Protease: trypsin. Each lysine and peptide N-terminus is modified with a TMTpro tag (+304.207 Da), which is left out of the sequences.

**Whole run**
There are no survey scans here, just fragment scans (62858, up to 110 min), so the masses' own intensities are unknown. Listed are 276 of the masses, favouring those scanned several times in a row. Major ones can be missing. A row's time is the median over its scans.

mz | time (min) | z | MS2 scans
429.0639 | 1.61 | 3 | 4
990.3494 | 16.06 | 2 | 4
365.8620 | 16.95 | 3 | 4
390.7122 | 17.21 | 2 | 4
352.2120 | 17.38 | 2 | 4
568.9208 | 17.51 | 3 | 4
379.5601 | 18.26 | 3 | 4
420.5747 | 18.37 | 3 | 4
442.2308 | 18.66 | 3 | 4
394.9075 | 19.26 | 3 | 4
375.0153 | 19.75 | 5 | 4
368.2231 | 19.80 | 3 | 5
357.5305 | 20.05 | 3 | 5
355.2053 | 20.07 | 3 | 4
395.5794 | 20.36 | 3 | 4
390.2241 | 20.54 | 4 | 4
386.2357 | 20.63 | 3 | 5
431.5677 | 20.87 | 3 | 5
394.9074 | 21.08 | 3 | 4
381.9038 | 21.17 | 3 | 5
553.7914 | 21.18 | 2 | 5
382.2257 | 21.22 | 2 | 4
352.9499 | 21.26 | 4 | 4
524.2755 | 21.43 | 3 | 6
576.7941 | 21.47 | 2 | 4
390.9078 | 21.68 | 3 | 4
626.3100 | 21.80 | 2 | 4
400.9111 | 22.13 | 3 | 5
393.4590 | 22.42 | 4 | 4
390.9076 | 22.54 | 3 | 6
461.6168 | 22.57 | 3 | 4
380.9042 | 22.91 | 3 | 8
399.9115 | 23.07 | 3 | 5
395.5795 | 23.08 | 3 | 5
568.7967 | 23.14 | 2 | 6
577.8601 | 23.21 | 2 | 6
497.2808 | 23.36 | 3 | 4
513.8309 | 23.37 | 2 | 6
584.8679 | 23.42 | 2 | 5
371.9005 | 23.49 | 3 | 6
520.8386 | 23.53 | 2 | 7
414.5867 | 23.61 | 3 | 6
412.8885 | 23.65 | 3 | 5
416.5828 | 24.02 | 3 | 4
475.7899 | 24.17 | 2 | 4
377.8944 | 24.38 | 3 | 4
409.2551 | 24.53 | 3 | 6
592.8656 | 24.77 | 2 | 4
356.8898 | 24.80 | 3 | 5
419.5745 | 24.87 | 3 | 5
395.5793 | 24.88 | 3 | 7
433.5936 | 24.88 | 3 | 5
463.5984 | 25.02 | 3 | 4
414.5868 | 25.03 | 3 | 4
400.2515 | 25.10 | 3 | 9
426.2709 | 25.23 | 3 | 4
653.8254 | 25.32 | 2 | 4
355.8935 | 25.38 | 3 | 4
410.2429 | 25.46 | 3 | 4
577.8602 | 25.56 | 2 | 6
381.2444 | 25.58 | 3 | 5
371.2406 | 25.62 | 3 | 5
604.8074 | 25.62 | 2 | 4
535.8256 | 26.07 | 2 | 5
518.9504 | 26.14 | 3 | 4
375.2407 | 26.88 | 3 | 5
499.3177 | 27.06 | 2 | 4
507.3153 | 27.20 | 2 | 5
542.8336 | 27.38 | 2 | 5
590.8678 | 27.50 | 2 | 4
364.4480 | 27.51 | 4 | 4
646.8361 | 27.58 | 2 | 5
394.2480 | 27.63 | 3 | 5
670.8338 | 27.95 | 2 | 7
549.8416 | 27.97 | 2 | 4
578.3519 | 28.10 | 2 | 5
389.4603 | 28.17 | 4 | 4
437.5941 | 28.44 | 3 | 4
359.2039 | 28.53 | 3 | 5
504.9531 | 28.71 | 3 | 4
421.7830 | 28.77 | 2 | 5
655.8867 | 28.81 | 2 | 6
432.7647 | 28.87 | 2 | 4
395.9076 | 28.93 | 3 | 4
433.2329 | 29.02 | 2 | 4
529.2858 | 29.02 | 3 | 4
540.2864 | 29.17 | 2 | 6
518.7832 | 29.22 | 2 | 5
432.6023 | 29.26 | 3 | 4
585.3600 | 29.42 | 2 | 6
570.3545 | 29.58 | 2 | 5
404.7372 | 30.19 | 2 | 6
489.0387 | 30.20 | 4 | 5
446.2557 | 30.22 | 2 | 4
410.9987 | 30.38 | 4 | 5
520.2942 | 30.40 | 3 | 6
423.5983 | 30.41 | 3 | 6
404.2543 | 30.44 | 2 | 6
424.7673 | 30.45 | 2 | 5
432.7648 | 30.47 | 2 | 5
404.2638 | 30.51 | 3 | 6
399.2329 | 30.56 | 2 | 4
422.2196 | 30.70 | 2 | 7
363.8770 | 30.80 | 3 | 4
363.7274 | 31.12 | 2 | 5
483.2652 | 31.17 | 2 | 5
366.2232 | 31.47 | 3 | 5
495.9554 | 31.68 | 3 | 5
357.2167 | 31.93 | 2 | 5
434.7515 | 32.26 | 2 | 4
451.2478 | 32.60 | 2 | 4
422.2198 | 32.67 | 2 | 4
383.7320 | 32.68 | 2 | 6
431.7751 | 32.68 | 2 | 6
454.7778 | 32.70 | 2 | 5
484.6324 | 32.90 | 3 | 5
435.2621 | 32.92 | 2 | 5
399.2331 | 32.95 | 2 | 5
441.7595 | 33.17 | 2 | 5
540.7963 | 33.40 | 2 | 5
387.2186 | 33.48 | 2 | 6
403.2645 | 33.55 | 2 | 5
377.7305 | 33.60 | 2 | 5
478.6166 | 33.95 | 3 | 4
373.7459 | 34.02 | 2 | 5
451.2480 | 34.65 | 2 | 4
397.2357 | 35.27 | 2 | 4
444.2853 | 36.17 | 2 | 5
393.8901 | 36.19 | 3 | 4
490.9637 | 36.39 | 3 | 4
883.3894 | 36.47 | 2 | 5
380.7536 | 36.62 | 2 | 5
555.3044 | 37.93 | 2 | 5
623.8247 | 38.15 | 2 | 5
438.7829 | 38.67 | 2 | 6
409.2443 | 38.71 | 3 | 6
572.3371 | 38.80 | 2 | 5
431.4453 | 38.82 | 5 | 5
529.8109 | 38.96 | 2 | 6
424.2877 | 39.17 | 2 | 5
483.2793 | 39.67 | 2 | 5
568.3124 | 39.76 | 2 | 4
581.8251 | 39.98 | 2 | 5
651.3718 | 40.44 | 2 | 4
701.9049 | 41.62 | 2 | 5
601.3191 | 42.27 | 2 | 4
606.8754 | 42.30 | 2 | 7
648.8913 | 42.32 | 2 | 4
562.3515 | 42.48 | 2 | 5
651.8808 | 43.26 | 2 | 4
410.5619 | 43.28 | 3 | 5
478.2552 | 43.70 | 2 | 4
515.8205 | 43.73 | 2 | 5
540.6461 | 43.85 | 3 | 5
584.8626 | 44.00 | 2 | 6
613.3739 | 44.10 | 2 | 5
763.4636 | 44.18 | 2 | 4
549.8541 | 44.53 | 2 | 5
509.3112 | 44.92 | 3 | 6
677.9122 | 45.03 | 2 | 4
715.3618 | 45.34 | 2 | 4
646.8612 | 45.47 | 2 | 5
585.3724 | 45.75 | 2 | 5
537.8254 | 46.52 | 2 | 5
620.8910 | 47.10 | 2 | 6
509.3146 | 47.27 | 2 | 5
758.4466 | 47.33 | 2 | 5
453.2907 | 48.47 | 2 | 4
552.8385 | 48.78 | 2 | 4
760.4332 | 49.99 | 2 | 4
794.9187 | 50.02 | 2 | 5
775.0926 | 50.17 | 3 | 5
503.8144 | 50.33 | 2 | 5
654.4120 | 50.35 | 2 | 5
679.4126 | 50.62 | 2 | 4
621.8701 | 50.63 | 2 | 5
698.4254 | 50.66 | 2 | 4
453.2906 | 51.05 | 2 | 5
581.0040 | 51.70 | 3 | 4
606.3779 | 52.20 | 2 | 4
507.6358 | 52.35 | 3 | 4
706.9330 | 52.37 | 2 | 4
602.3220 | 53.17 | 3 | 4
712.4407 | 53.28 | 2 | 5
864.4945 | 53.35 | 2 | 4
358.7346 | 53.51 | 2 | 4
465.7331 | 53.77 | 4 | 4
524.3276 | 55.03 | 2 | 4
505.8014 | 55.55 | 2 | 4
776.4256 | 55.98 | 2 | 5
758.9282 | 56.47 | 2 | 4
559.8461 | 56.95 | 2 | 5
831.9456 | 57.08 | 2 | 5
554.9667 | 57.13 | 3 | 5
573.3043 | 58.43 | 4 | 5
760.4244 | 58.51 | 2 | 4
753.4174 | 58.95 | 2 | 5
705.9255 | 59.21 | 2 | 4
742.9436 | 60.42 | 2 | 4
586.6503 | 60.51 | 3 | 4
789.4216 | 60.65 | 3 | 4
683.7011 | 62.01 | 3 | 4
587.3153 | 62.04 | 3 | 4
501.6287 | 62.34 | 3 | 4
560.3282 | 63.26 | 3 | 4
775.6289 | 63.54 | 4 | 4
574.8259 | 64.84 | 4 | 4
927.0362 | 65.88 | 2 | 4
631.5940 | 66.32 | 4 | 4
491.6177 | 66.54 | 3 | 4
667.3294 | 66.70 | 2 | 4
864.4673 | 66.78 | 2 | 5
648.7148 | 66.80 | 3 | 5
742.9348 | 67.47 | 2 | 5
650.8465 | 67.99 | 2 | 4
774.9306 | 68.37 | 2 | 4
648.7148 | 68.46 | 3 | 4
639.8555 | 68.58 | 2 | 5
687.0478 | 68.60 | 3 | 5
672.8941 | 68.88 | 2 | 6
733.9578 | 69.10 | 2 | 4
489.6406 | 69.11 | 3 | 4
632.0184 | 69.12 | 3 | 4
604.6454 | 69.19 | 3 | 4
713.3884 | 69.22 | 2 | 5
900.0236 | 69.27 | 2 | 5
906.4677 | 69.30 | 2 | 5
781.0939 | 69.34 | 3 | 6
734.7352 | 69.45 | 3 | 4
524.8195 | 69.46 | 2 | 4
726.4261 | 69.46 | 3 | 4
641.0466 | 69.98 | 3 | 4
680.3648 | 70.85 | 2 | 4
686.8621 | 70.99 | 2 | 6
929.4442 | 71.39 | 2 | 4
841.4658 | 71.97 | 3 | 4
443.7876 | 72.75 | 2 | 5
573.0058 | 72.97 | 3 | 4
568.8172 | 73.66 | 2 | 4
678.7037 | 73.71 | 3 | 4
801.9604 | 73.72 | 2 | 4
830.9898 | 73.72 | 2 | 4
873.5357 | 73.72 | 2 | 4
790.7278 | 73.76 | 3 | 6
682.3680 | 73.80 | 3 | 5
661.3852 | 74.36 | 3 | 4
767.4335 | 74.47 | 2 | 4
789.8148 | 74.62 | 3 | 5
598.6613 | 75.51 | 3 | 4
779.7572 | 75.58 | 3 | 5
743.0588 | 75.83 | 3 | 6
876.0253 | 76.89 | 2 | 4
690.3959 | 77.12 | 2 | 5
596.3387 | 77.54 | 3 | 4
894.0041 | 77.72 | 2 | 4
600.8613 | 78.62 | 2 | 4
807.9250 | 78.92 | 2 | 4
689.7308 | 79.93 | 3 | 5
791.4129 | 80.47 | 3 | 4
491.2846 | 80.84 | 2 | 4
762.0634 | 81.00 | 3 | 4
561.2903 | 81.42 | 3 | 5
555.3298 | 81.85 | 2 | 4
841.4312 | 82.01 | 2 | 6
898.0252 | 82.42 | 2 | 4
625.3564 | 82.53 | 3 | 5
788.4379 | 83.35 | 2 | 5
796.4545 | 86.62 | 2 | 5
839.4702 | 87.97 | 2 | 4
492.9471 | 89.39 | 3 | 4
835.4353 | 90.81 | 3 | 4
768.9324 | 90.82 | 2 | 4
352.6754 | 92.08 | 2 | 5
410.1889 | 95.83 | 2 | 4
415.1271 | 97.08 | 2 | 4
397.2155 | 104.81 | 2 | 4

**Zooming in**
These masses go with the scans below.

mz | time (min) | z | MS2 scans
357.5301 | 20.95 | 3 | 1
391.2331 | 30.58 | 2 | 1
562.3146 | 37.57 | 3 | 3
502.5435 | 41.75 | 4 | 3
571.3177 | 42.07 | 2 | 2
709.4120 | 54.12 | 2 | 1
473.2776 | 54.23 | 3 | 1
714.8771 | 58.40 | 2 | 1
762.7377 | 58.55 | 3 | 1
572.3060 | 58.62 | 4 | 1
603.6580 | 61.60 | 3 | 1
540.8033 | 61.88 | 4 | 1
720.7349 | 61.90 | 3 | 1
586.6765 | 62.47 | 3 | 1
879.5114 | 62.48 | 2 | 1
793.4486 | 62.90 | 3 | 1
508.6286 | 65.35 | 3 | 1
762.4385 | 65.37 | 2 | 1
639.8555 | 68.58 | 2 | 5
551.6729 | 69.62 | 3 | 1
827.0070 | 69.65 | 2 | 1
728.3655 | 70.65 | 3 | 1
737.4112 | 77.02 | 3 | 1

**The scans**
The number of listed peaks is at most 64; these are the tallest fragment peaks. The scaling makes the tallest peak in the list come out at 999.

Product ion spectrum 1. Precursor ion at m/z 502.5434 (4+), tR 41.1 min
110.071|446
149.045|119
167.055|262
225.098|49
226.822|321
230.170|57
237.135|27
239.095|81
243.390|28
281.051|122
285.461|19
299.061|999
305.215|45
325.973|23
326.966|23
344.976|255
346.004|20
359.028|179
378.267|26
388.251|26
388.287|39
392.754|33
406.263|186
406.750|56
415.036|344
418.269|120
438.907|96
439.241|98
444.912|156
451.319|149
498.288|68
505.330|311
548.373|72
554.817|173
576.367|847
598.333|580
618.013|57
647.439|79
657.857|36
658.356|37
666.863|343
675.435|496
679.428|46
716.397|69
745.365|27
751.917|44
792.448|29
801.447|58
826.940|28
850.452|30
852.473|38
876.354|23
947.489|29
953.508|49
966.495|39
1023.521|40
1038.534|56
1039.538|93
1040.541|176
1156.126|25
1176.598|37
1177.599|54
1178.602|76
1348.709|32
What each peak is: 451.319: y1, 679.428: y3, 418.269: y4²⁺, 554.817: y7²⁺, 598.333: y8²⁺, 666.863: y9²⁺, 444.912: y9³⁺, 716.397: y10²⁺, 751.917: y11²⁺, 801.447: y12²⁺, 406.263: b1, 505.330: b2, 576.367: b3, 675.435: b4, 406.750: b5²⁺, 657.857: y9-H2O²⁺, 792.448: y12-H2O²⁺, 378.267: a1, 548.373: a3, 647.439: a4, 498.288: p-NH3⁴⁺, 225.098: internal-HS, 237.135: internal-VH, 110.071: immonium H, 305.215: whole tag, 658.356: y9-H2O²⁺ 13C
Sequences that fit:
1. TVAVHSSADRDLK | 0.99

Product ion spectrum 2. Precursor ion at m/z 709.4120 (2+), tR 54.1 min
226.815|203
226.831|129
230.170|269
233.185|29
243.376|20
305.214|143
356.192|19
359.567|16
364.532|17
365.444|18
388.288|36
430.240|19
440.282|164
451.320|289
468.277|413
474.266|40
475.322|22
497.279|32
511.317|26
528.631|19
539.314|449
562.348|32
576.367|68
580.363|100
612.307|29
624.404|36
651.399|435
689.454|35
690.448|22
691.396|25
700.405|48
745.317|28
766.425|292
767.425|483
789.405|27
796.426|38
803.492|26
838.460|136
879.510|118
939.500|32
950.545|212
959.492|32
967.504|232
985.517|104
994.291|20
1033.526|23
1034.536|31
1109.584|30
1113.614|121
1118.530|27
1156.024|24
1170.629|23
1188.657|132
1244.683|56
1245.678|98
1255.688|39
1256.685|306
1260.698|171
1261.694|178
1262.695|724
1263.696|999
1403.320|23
What each peak is: 451.320: y1, 580.363: y2, 651.399: y3, 766.425: y4, 879.510: y5, 950.545: y6, 468.277: b1, 539.314: b2, 767.425: b4, 838.460: b5, 967.504: b6, 562.348: y2-H2O, 440.282: a1, 511.317: a2, 624.404: a3, 700.405: p-H2O²⁺, 305.214: whole tag
Sequences that fit:
1. YAIDAEK | 0.99

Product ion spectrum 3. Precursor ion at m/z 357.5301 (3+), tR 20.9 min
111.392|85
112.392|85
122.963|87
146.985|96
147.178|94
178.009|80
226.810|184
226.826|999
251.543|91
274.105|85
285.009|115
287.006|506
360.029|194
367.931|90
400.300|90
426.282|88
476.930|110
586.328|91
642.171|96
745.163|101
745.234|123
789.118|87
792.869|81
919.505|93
What each peak is: no assignments
Sequences that fit: no peptide assigned

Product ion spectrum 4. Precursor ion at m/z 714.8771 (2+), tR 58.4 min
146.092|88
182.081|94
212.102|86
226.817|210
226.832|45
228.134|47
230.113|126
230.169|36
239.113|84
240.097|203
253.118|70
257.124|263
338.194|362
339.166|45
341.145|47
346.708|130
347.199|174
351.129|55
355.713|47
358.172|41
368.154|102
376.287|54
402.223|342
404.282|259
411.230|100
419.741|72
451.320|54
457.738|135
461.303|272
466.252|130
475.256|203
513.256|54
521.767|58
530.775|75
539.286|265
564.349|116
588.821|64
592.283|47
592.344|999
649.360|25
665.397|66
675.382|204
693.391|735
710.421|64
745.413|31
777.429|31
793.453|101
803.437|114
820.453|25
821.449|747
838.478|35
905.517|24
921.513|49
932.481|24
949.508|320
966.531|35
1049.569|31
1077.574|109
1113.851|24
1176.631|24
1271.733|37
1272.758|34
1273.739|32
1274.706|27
What each peak is: 182.081: y1, 253.118: y2, 404.282: b1, 461.303: b2, 592.344: b3, 693.391: b4, 821.449: b5, 949.508: b6, 1077.574: b7, 1176.631: b8, 675.382: b4-H2O, 803.437: b5-H2O, 932.481: b6-NH3, 376.287: a1, 564.349: a3, 665.397: a4, 793.453: a5, 921.513: a6, 1049.569: a7, 212.102: internal-TQ-H2O, 228.134: internal-QV, 230.113: internal-TQ, 257.124: internal-QQ, 358.172: internal-TQQ
Sequences that fit:
1. VGMTQQQVAY | 0.99

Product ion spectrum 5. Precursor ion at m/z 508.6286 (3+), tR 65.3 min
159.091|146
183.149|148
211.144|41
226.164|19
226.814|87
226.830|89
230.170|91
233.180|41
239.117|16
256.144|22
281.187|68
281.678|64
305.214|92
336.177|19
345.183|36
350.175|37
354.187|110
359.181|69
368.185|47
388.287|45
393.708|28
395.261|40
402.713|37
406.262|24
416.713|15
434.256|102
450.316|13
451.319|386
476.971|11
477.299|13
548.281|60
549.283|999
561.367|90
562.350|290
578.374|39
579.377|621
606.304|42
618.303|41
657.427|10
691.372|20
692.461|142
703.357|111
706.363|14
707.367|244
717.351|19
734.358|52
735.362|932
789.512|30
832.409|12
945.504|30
What each peak is: 451.319: y1, 226.164: y1²⁺, 579.377: y2, 692.461: y3, 789.512: y4, 395.261: y4²⁺, 434.256: b1, 549.283: b2, 735.362: b3, 832.409: b4, 945.504: b5, 561.367: y2-H2O, 562.350: y2-NH3, 281.678: y2-NH3²⁺, 717.351: b3-H2O, 406.262: a1, 707.367: a3, 183.149: internal-PI-CO, 211.144: internal-PI, 159.091: immonium W, 305.214: whole tag
Sequences that fit:
1. EDWPIQK | 0.99

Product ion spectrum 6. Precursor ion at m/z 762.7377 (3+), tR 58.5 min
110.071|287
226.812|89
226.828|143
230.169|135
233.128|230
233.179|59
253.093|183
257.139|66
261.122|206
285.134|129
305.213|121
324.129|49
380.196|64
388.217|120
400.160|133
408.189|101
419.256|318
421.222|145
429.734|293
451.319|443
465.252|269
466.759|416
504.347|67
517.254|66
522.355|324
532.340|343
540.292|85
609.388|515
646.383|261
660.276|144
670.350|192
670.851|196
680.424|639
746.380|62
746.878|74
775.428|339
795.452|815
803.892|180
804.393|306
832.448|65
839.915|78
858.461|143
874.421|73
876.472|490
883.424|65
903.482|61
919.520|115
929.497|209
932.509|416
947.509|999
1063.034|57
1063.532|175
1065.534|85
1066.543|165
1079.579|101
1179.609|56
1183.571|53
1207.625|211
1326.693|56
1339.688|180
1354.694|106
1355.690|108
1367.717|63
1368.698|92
What each peak is: 451.319: y1, 522.355: y2, 609.388: y3, 680.424: y4, 795.452: y5, 932.509: y6, 466.759: y6²⁺, 1079.579: y7, 540.292: y7²⁺, 1339.688: y9, 670.350: y9²⁺, 419.256: b1, 532.340: b2, 646.383: b3, 775.428: b4, 876.472: b5, 947.509: b6, 1207.625: b8, 1354.694: b9, 746.380: b10²⁺, 803.892: b11²⁺, 858.461: b5-H2O, 929.497: b6-H2O, 874.421: b13-NH3²⁺, 504.347: a2, 919.520: a6, 1326.693: a9, 233.128: internal-PY-CO, 253.093: internal-HD, 257.139: internal-FH-CO, 261.122: internal-PY, 285.134: internal-FH, 324.129: internal-HDA, 400.160: internal-FHD, 408.189: internal-PYF, 660.276: internal-PYFHD, 110.071: immonium H, 305.213: whole tag, 670.851: y9²⁺ 13C, 746.878: b10²⁺ 13C, 804.393: b11²⁺ 13C, 1355.690: b9 13C
Sequences that fit:
1. NINETAPYFHDASAK | 0.99

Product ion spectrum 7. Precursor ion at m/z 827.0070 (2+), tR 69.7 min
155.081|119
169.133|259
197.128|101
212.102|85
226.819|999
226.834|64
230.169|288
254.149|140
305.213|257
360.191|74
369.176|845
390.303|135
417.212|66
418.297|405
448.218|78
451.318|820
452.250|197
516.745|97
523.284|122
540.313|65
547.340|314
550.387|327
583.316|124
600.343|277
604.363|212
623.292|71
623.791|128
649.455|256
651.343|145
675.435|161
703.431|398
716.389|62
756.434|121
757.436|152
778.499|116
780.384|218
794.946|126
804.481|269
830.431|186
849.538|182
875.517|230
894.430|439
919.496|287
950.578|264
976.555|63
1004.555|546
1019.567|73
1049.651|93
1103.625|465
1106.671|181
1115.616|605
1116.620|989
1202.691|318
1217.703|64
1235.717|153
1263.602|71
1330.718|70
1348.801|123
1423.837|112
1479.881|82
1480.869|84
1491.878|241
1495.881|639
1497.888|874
What each peak is: 451.318: y1, 550.387: y2, 649.455: y3, 778.499: y4, 849.538: y5, 950.578: y6, 1049.651: y7, 1106.671: y8, 1235.717: y9, 418.297: b1, 547.340: b2, 604.363: b3, 703.431: b4, 804.481: b5, 875.517: b6, 1004.555: b7, 1103.625: b8, 1202.691: b9, 1217.703: y9-H2O, 390.303: a1, 675.435: a4, 976.555: a7, 305.213: whole tag
Sequences that fit:
1. LEGVTAEVVK | 0.99
Likely also present: M(+15.99)AQENPGVDVPVYGVPINTR (3+), giving 523.284: b2, 600.343: y5, 651.343: b3, 756.434: y7, 780.384: b4, 894.430: b5, 919.496: y8, 1115.616: y10

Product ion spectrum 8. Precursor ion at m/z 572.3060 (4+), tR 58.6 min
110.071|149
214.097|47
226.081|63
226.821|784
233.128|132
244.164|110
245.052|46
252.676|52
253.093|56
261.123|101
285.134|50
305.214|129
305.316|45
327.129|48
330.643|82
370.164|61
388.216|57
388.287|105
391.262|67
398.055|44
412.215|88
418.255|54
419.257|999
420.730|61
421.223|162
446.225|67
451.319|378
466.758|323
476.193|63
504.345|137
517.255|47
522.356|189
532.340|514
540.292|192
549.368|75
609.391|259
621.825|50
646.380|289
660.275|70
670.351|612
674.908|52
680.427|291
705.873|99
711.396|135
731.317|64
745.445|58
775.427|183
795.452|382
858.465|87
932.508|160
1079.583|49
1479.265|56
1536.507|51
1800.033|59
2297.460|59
The same neutral mass as scan 6, in a different charge state and at about the same time. Shared peaks include scan 6's y3, y4, y5, y6, y6²⁺, y7, y7²⁺ and y9²⁺.
What each peak is: 451.319: y1, 522.356: y2, 609.391: y3, 680.427: y4, 795.452: y5, 932.508: y6, 466.758: y6²⁺, 1079.583: y7, 540.292: y7²⁺, 621.825: y8²⁺, 670.351: y9²⁺, 705.873: y10²⁺, 419.257: b1, 532.340: b2, 646.380: b3, 775.427: b4, 858.465: b5-H2O, 391.262: a1, 504.345: a2, 233.128: internal-PY-CO, 253.093: internal-HD, 261.123: internal-PY, 285.134: internal-FH, 660.275: internal-PYFHD, 731.317: internal-PYFHDA, 110.071: immonium H, 305.214: whole tag
Sequences that fit:
1. NINETAPYFHDASAK | 0.99

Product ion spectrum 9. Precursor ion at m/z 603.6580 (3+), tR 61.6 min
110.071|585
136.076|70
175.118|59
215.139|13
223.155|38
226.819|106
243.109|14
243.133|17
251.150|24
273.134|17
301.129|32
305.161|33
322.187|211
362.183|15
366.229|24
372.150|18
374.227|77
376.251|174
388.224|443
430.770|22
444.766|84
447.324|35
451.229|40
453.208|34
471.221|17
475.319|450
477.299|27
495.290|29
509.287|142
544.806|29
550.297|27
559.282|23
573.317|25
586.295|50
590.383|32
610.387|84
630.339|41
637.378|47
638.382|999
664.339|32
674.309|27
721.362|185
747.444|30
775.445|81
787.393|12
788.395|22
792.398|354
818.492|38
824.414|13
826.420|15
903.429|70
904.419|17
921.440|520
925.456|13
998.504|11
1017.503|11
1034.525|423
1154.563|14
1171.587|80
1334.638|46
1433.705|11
What each peak is: 175.118: y1, 322.187: y2, 451.229: y3, 550.297: y4, 664.339: y5, 721.362: y6, 792.398: y7, 921.440: y8, 1034.525: y9, 1171.587: y10, 586.295: y10²⁺, 1334.638: y11, 1433.705: y12, 376.251: b1, 475.319: b2, 638.382: b3, 775.445: b4, 388.224: b4²⁺, 444.766: b5²⁺, 509.287: b6²⁺, 544.806: b7²⁺, 573.317: b8²⁺, 630.339: b9²⁺, 305.161: y2-NH3, 903.429: y8-H2O, 904.419: y8-NH3, 1017.503: y9-NH3, 1154.563: y10-NH3, 447.324: a2, 610.387: a3, 747.444: a4, 215.139: internal-LE-CO, 223.155: internal-HL-CO, 243.109: internal-AGN, 243.133: internal-LE, 251.150: internal-HL, 273.134: internal-YH-CO, 301.129: internal-YH, 372.150: internal-EAGN, 110.071: immonium H, 136.076: immonium Y
Sequences that fit:
1. AVYHLEAGNVEFR | 0.99

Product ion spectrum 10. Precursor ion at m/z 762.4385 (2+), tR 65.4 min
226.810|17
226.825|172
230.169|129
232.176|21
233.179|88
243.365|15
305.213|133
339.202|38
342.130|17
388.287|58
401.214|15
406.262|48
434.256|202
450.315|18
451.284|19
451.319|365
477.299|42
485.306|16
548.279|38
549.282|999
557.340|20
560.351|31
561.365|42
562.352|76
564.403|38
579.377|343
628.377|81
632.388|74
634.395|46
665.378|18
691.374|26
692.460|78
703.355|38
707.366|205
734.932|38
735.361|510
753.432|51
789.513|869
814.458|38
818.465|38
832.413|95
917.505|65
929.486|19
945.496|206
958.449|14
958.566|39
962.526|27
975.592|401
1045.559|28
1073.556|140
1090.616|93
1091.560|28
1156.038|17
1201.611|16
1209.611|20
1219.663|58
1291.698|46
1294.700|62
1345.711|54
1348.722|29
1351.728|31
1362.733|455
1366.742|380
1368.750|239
The same neutral mass as scan 5, at another charge and at about the same time. Recurring here: that scan's b2, b3, b4, b5, y1, y2, y3 and y4.
What each peak is: 451.319: y1, 579.377: y2, 692.460: y3, 789.513: y4, 975.592: y5, 1090.616: y6, 434.256: b1, 549.282: b2, 735.361: b3, 832.413: b4, 945.496: b5, 1073.556: b6, 561.365: y2-H2O, 562.352: y2-NH3, 958.566: y5-NH3, 406.262: a1, 707.366: a3, 917.505: a5, 1045.559: a6, 753.432: p-H2O²⁺, 339.202: internal-PIQ, 305.213: whole tag
Sequences that fit:
1. EDWPIQK | 0.99

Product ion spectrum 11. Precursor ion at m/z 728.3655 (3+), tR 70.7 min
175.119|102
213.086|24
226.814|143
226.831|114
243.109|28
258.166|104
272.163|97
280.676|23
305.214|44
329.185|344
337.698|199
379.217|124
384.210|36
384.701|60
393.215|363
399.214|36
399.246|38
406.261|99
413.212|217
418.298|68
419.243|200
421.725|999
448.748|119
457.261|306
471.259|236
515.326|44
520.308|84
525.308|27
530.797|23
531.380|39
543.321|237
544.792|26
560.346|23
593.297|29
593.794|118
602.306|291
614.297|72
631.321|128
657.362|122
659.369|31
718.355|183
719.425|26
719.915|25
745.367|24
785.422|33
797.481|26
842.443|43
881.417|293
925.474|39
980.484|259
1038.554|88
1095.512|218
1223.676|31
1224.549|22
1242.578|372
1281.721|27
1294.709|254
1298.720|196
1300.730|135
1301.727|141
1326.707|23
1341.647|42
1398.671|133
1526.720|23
What each peak is: 175.119: y1, 419.243: y3, 631.321: y5, 718.355: y6, 881.417: y7, 980.484: y8, 1095.512: y9, 1242.578: y10, 1341.647: y11, 1398.671: y12, 1526.720: y13, 406.261: b1, 543.321: b2, 272.163: b2²⁺, 657.362: b3, 329.185: b3²⁺, 785.422: b4, 393.215: b4²⁺, 842.443: b5, 421.725: b5²⁺, 471.259: b6²⁺, 544.792: b7²⁺, 602.306: b8²⁺, 614.297: y5-NH3, 525.308: b2-H2O, 384.210: b4-H2O²⁺, 384.701: b4-NH3²⁺, 413.212: b5-NH3²⁺, 593.297: b8-H2O²⁺, 593.794: b8-NH3²⁺, 515.326: a2, 213.086: internal-PD, 243.109: internal-NQ, 305.214: whole tag
Sequences that fit:
1. THNQGVFDVYSPDMLR | 0.99

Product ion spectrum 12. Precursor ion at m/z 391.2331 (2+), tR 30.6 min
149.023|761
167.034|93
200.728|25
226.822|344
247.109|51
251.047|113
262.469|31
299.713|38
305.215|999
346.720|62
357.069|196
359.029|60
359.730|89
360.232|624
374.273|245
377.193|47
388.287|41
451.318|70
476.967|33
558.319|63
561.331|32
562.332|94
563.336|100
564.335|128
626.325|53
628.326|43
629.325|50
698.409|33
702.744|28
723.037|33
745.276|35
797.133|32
What each peak is: no assignments
Sequences that fit: no confident match

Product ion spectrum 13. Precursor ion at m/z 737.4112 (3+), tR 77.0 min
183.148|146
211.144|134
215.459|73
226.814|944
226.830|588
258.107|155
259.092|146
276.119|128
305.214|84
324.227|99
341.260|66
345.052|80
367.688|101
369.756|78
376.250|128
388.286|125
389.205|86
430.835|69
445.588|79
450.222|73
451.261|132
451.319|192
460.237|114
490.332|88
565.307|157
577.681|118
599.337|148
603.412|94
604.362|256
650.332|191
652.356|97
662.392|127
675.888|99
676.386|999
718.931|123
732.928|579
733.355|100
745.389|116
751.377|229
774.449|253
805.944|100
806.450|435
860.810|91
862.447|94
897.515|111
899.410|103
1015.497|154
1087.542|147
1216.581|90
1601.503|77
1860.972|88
What each peak is: 276.119: y2, 389.205: y3, 599.337: y5, 376.250: b1, 604.362: b3, 862.447: b5, 676.386: b7²⁺, 732.928: b8²⁺, 806.450: b9²⁺, 258.107: y2-H2O, 259.092: y2-NH3, 324.227: internal-PLL, 603.412: internal-GKL, 305.214: whole tag
Sequences that fit:
1. ALDEEGKLM(+15.99)PLLQE | 0.99

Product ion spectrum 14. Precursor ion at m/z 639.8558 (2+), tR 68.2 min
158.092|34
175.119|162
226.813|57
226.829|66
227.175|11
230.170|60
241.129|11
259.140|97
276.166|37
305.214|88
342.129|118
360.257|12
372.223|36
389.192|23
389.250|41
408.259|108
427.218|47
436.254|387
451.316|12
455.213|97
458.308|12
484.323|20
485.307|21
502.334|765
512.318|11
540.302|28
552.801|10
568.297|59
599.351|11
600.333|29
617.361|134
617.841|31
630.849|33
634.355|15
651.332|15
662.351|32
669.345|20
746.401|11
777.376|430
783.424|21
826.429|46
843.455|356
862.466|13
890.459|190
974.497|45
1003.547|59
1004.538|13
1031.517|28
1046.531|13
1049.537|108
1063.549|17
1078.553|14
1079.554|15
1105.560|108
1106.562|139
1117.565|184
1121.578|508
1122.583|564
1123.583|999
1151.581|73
What each peak is: 175.119: y1, 276.166: y2, 389.250: y3, 502.334: y4, 617.361: y5, 746.401: y6, 843.455: y7, 436.254: b1, 662.351: b3, 777.376: b4, 890.459: b5, 1003.547: b6, 158.092: y1-NH3, 259.140: y2-NH3, 372.223: y3-NH3, 484.323: y4-H2O, 485.307: y4-NH3, 599.351: y5-H2O, 600.333: y5-NH3, 826.429: y7-NH3, 408.259: a1, 634.355: a3, 862.466: a5, 630.849: p-H2O²⁺, 227.175: internal-LL, 342.129: internal-PED, 455.213: internal-PEDL, 568.297: internal-PEDLL, 669.345: internal-PEDLLT, 305.214: whole tag
Sequences that fit:
1. MPEDLLTR | 0.99

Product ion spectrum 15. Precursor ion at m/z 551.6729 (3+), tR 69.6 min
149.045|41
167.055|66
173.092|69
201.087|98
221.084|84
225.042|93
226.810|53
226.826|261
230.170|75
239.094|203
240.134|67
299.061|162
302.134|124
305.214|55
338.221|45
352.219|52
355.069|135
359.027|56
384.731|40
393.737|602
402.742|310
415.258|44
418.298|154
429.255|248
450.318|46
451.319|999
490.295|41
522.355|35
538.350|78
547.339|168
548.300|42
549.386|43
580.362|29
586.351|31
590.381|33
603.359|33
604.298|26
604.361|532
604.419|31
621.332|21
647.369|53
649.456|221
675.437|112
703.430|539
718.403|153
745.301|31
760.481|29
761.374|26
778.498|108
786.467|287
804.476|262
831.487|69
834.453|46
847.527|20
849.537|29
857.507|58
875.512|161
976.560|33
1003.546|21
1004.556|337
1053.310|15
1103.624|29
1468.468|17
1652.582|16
The same neutral mass as scan 7, in a different charge state and at about the same time. The peaks in common include scan 7's b5, b6, b7, b8, y1, y3, y4 and y5.
What each peak is: 451.319: y1, 649.456: y3, 778.498: y4, 849.537: y5, 418.298: b1, 547.339: b2, 604.361: b3, 703.430: b4, 804.476: b5, 875.512: b6, 1004.556: b7, 1103.624: b8, 760.481: y4-H2O, 586.351: b3-H2O, 786.467: b5-H2O, 857.507: b6-H2O, 675.437: a4, 976.560: a7, 173.092: internal-TA, 201.087: internal-AE, 302.134: internal-TAE, 305.214: whole tag
Sequences that fit:
1. LEGVTAEVVK | 0.99

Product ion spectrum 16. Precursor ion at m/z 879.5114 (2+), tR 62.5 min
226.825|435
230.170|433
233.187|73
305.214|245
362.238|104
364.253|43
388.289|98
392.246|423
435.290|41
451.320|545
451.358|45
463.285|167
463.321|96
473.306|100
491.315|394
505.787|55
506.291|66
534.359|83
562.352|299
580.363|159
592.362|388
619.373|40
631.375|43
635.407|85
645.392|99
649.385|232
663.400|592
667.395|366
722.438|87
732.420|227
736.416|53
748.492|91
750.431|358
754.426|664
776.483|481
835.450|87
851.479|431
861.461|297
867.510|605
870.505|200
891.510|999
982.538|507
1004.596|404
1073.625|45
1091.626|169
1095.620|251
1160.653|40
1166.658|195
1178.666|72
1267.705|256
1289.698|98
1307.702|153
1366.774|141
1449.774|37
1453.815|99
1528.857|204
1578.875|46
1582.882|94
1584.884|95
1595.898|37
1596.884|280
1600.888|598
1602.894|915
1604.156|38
What each peak is: 451.320: y1, 580.363: y2, 667.395: y3, 754.426: y4, 867.510: y5, 982.538: y6, 1095.620: y7, 1166.658: y8, 1267.705: y9, 1366.774: y10, 392.246: b1, 491.315: b2, 592.362: b3, 663.400: b4, 776.483: b5, 891.510: b6, 1004.596: b7, 1091.626: b8, 1178.666: b9, 1307.702: b10, 562.352: y2-H2O, 649.385: y3-H2O, 736.416: y4-H2O, 473.306: b2-H2O, 645.392: b4-H2O, 1073.625: b8-H2O, 1160.653: b9-H2O, 1289.698: b10-H2O, 364.253: a1, 463.321: a2, 635.407: a4, 748.492: a5, 870.505: p-H2O²⁺, 305.214: whole tag
Sequences that fit:
1. SVTAIDISSEK | 0.99

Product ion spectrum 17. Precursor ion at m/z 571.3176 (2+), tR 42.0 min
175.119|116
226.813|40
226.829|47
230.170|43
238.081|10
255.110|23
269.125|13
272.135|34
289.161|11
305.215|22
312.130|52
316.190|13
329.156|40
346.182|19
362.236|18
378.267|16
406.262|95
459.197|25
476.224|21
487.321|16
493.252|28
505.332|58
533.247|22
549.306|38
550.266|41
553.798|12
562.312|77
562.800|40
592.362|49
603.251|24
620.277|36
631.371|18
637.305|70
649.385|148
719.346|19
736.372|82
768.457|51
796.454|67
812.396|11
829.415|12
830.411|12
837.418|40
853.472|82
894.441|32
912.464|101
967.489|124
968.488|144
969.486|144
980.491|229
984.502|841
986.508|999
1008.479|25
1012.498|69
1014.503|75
What each peak is: 175.119: y1, 289.161: y2, 346.182: y3, 493.252: y4, 637.305: y6, 736.372: y7, 406.262: b1, 505.332: b2, 592.362: b3, 649.385: b4, 796.454: b5, 853.472: b6, 272.135: y2-NH3, 329.156: y3-NH3, 476.224: y4-NH3, 533.247: y5-NH3, 620.277: y6-NH3, 719.346: y7-NH3, 487.321: b2-H2O, 631.371: b4-H2O, 378.267: a1, 768.457: a5, 562.312: p-H2O²⁺, 562.800: p-NH3²⁺, 305.215: whole tag
Sequences that fit:
1. TVSGFGNR | 0.99

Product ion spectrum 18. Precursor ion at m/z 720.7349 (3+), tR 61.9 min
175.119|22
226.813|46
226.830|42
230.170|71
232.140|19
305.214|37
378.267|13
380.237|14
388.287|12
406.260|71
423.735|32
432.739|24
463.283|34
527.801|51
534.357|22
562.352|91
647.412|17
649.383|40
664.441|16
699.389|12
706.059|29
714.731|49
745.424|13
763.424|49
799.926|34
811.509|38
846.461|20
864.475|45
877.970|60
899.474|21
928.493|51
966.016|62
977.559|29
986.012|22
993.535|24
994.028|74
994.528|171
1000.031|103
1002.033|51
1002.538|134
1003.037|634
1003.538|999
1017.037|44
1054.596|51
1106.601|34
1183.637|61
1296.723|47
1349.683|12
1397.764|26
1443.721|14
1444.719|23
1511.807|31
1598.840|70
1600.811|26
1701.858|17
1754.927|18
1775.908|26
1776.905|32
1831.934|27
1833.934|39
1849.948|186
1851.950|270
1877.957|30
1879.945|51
What each peak is: 175.119: y1, 232.140: y2, 664.441: y3, 811.509: y4, 1054.596: y6, 527.801: y6²⁺, 1183.637: y7, 1296.723: y8, 1397.764: y9, 699.389: y9²⁺, 1511.807: y10, 1598.840: y11, 799.926: y11²⁺, 1754.927: y13, 877.970: y13²⁺, 406.260: b1, 463.283: b2, 562.352: b3, 649.383: b4, 763.424: b5, 864.475: b6, 977.559: b7, 1106.601: b8, 1349.683: b10, 993.535: b13²⁺, 647.412: y3-NH3, 846.461: b6-H2O, 378.267: a1, 534.357: a3, 714.731: p-H2O³⁺, 305.214: whole tag
Sequences that fit:
1. TGVSNTLENEFKGR | 0.99

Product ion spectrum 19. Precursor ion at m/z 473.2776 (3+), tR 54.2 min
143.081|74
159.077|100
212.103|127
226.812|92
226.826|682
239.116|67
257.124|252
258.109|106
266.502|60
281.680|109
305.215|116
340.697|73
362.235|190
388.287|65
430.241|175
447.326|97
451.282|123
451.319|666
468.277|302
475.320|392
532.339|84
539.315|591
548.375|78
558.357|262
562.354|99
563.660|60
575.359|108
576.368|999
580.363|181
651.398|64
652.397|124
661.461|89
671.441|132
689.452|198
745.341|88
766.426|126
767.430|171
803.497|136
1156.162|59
Same neutral mass as scan 2, at another charge and at about the same time. Shared peaks include scan 2's b1, b2, b4, y1, y2, y3 and y4.
What each peak is: 451.319: y1, 580.363: y2, 651.398: y3, 766.426: y4, 468.277: b1, 539.315: b2, 652.397: b3, 767.430: b4, 562.354: y2-H2O, 281.680: y2-H2O²⁺, 305.215: whole tag
Sequences that fit:
1. YAIDAEK | 0.99

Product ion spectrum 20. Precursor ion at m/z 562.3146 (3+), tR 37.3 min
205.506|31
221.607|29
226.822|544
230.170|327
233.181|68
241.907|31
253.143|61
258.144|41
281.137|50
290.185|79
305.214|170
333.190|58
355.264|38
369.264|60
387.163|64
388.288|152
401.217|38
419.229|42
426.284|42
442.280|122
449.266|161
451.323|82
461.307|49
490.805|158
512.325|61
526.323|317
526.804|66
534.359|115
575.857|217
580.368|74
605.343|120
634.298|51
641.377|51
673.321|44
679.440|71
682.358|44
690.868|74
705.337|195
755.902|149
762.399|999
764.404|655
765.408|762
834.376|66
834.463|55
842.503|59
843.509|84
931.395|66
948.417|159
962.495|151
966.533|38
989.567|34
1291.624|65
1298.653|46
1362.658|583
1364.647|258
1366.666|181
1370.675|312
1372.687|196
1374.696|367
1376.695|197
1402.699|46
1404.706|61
What each peak is: 634.298: y5, 705.337: y6, 834.376: y7, 948.417: y8, 369.264: b1²⁺, 426.284: b2²⁺, 490.805: b3²⁺, 526.323: b4²⁺, 575.857: b5²⁺, 641.377: b6²⁺, 387.163: y3-NH3, 931.395: y8-NH3, 305.214: whole tag
Sequences that fit:
1. KNEAVMNDR | 0.99

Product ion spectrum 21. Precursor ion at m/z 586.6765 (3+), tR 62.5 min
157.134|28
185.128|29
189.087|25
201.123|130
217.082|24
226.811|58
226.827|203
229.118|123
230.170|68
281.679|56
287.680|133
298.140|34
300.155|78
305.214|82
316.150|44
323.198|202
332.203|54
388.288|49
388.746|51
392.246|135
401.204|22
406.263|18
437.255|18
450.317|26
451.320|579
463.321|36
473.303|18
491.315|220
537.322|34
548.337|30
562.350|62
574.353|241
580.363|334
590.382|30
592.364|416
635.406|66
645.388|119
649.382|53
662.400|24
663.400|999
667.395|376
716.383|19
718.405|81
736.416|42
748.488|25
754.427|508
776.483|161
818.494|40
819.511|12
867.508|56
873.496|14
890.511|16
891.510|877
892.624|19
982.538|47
Same neutral mass as scan 16, at another charge and at about the same time. Shared peaks include that scan's b5, b6, y1, y2, y3, y4, y5 and y6.
What each peak is: 451.320: y1, 580.363: y2, 667.395: y3, 754.427: y4, 867.508: y5, 982.538: y6, 392.246: b1, 491.315: b2, 592.364: b3, 663.400: b4, 776.483: b5, 891.510: b6, 562.350: y2-H2O, 281.679: y2-H2O²⁺, 649.382: y3-H2O, 736.416: y4-H2O, 473.303: b2-H2O, 574.353: b3-H2O, 645.388: b4-H2O, 873.496: b6-H2O, 463.321: a2, 635.406: a4, 748.488: a5, 157.134: internal-AI-CO, 185.128: internal-AI, 189.087: internal-SE-CO, 201.123: internal-VT, 217.082: internal-SE, 229.118: internal-ID, 298.140: internal-DIS-H2O, 300.155: internal-AID, 316.150: internal-DIS, 401.204: internal-TAID, 305.214: whole tag
Sequences that fit:
1. SVTAIDISSEK | 0.99

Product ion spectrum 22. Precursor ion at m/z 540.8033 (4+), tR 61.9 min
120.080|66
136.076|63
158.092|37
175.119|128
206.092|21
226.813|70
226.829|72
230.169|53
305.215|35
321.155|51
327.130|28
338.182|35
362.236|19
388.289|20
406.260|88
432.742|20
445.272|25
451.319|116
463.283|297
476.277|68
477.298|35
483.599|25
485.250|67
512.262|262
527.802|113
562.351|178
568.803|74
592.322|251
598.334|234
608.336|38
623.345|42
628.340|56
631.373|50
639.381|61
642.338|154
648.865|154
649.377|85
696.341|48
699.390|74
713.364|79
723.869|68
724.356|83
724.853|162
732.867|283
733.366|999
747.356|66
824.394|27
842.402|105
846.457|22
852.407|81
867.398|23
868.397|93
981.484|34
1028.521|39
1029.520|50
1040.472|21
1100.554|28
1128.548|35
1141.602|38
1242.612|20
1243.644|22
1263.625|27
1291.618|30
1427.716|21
The same neutral mass as scan 18, at another charge and at about the same time. Shared peaks include scan 18's b1, b2, b3, y1, y6²⁺ and y9²⁺.
What each peak is: 175.119: y1, 527.802: y6²⁺, 592.322: y7²⁺, 648.865: y8²⁺, 699.390: y9²⁺, 406.260: b1, 463.283: b2, 562.351: b3, 158.092: y1-NH3, 445.272: b2-H2O, 631.373: b4-H2O, 846.457: b6-H2O, 120.080: immonium F, 305.215: whole tag
Sequences that fit:
1. TGVSNTLENEFKGR | 0.99
Likely also present: GNFREDLFYR (3+), giving 338.182: y2, 476.277: b2, 485.250: y3, 598.334: y4, 623.345: b3, 713.364: y5, 842.402: y6

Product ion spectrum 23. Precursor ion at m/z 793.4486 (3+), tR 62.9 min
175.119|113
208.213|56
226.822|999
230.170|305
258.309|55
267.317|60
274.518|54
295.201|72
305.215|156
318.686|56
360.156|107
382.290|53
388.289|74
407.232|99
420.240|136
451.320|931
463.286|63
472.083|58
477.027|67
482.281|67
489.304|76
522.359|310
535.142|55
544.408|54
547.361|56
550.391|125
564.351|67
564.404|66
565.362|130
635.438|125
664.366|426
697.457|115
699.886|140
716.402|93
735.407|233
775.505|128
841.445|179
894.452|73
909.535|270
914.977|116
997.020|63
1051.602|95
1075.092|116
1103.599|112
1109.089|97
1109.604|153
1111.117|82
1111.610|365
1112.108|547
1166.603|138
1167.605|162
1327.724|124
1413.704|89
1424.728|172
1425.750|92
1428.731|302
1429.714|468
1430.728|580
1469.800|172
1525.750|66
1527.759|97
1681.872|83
What each peak is: 451.320: y1, 550.391: y2, 697.457: y3, 909.535: y5, 1051.602: y7, 463.286: b2, 1327.724: b10, 664.366: b10²⁺, 699.886: b11²⁺, 1469.800: b12, 735.407: b12²⁺, 1681.872: b14, 841.445: b14²⁺, 914.977: b15²⁺, 482.281: y6-NH3²⁺, 716.402: b4-NH3, 407.232: b5-NH3²⁺, 360.156: internal-PDF, 305.215: whole tag
Sequences that fit:
1. SANRPPVVSDAAPDFVK | 0.90

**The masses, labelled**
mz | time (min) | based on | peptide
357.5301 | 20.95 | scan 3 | unlabelled
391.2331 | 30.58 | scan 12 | unlabelled
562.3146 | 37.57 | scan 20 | KNEAVMNDR
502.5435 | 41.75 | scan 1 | TVAVHSSADRDLK
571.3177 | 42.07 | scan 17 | TVSGFGNR
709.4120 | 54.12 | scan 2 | YAIDAEK
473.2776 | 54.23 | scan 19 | YAIDAEK
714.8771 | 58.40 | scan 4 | VGMTQQQVAY
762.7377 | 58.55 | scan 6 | NINETAPYFHDASAK
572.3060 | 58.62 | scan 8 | NINETAPYFHDASAK
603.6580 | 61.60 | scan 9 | AVYHLEAGNVEFR
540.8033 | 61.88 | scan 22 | TGVSNTLENEFKGR
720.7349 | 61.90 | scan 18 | TGVSNTLENEFKGR
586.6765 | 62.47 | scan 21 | SVTAIDISSEK
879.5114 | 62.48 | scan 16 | SVTAIDISSEK
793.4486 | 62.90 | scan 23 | SANRPPVVSDAAPDFVK
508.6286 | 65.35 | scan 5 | EDWPIQK
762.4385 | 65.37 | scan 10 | EDWPIQK
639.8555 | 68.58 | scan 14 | MPEDLLTR
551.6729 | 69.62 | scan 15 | LEGVTAEVVK
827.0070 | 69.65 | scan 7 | LEGVTAEVVK
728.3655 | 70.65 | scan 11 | THNQGVFDVYSPDMLR
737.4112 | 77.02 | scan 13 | ALDEEGKLM(+15.99)PLLQE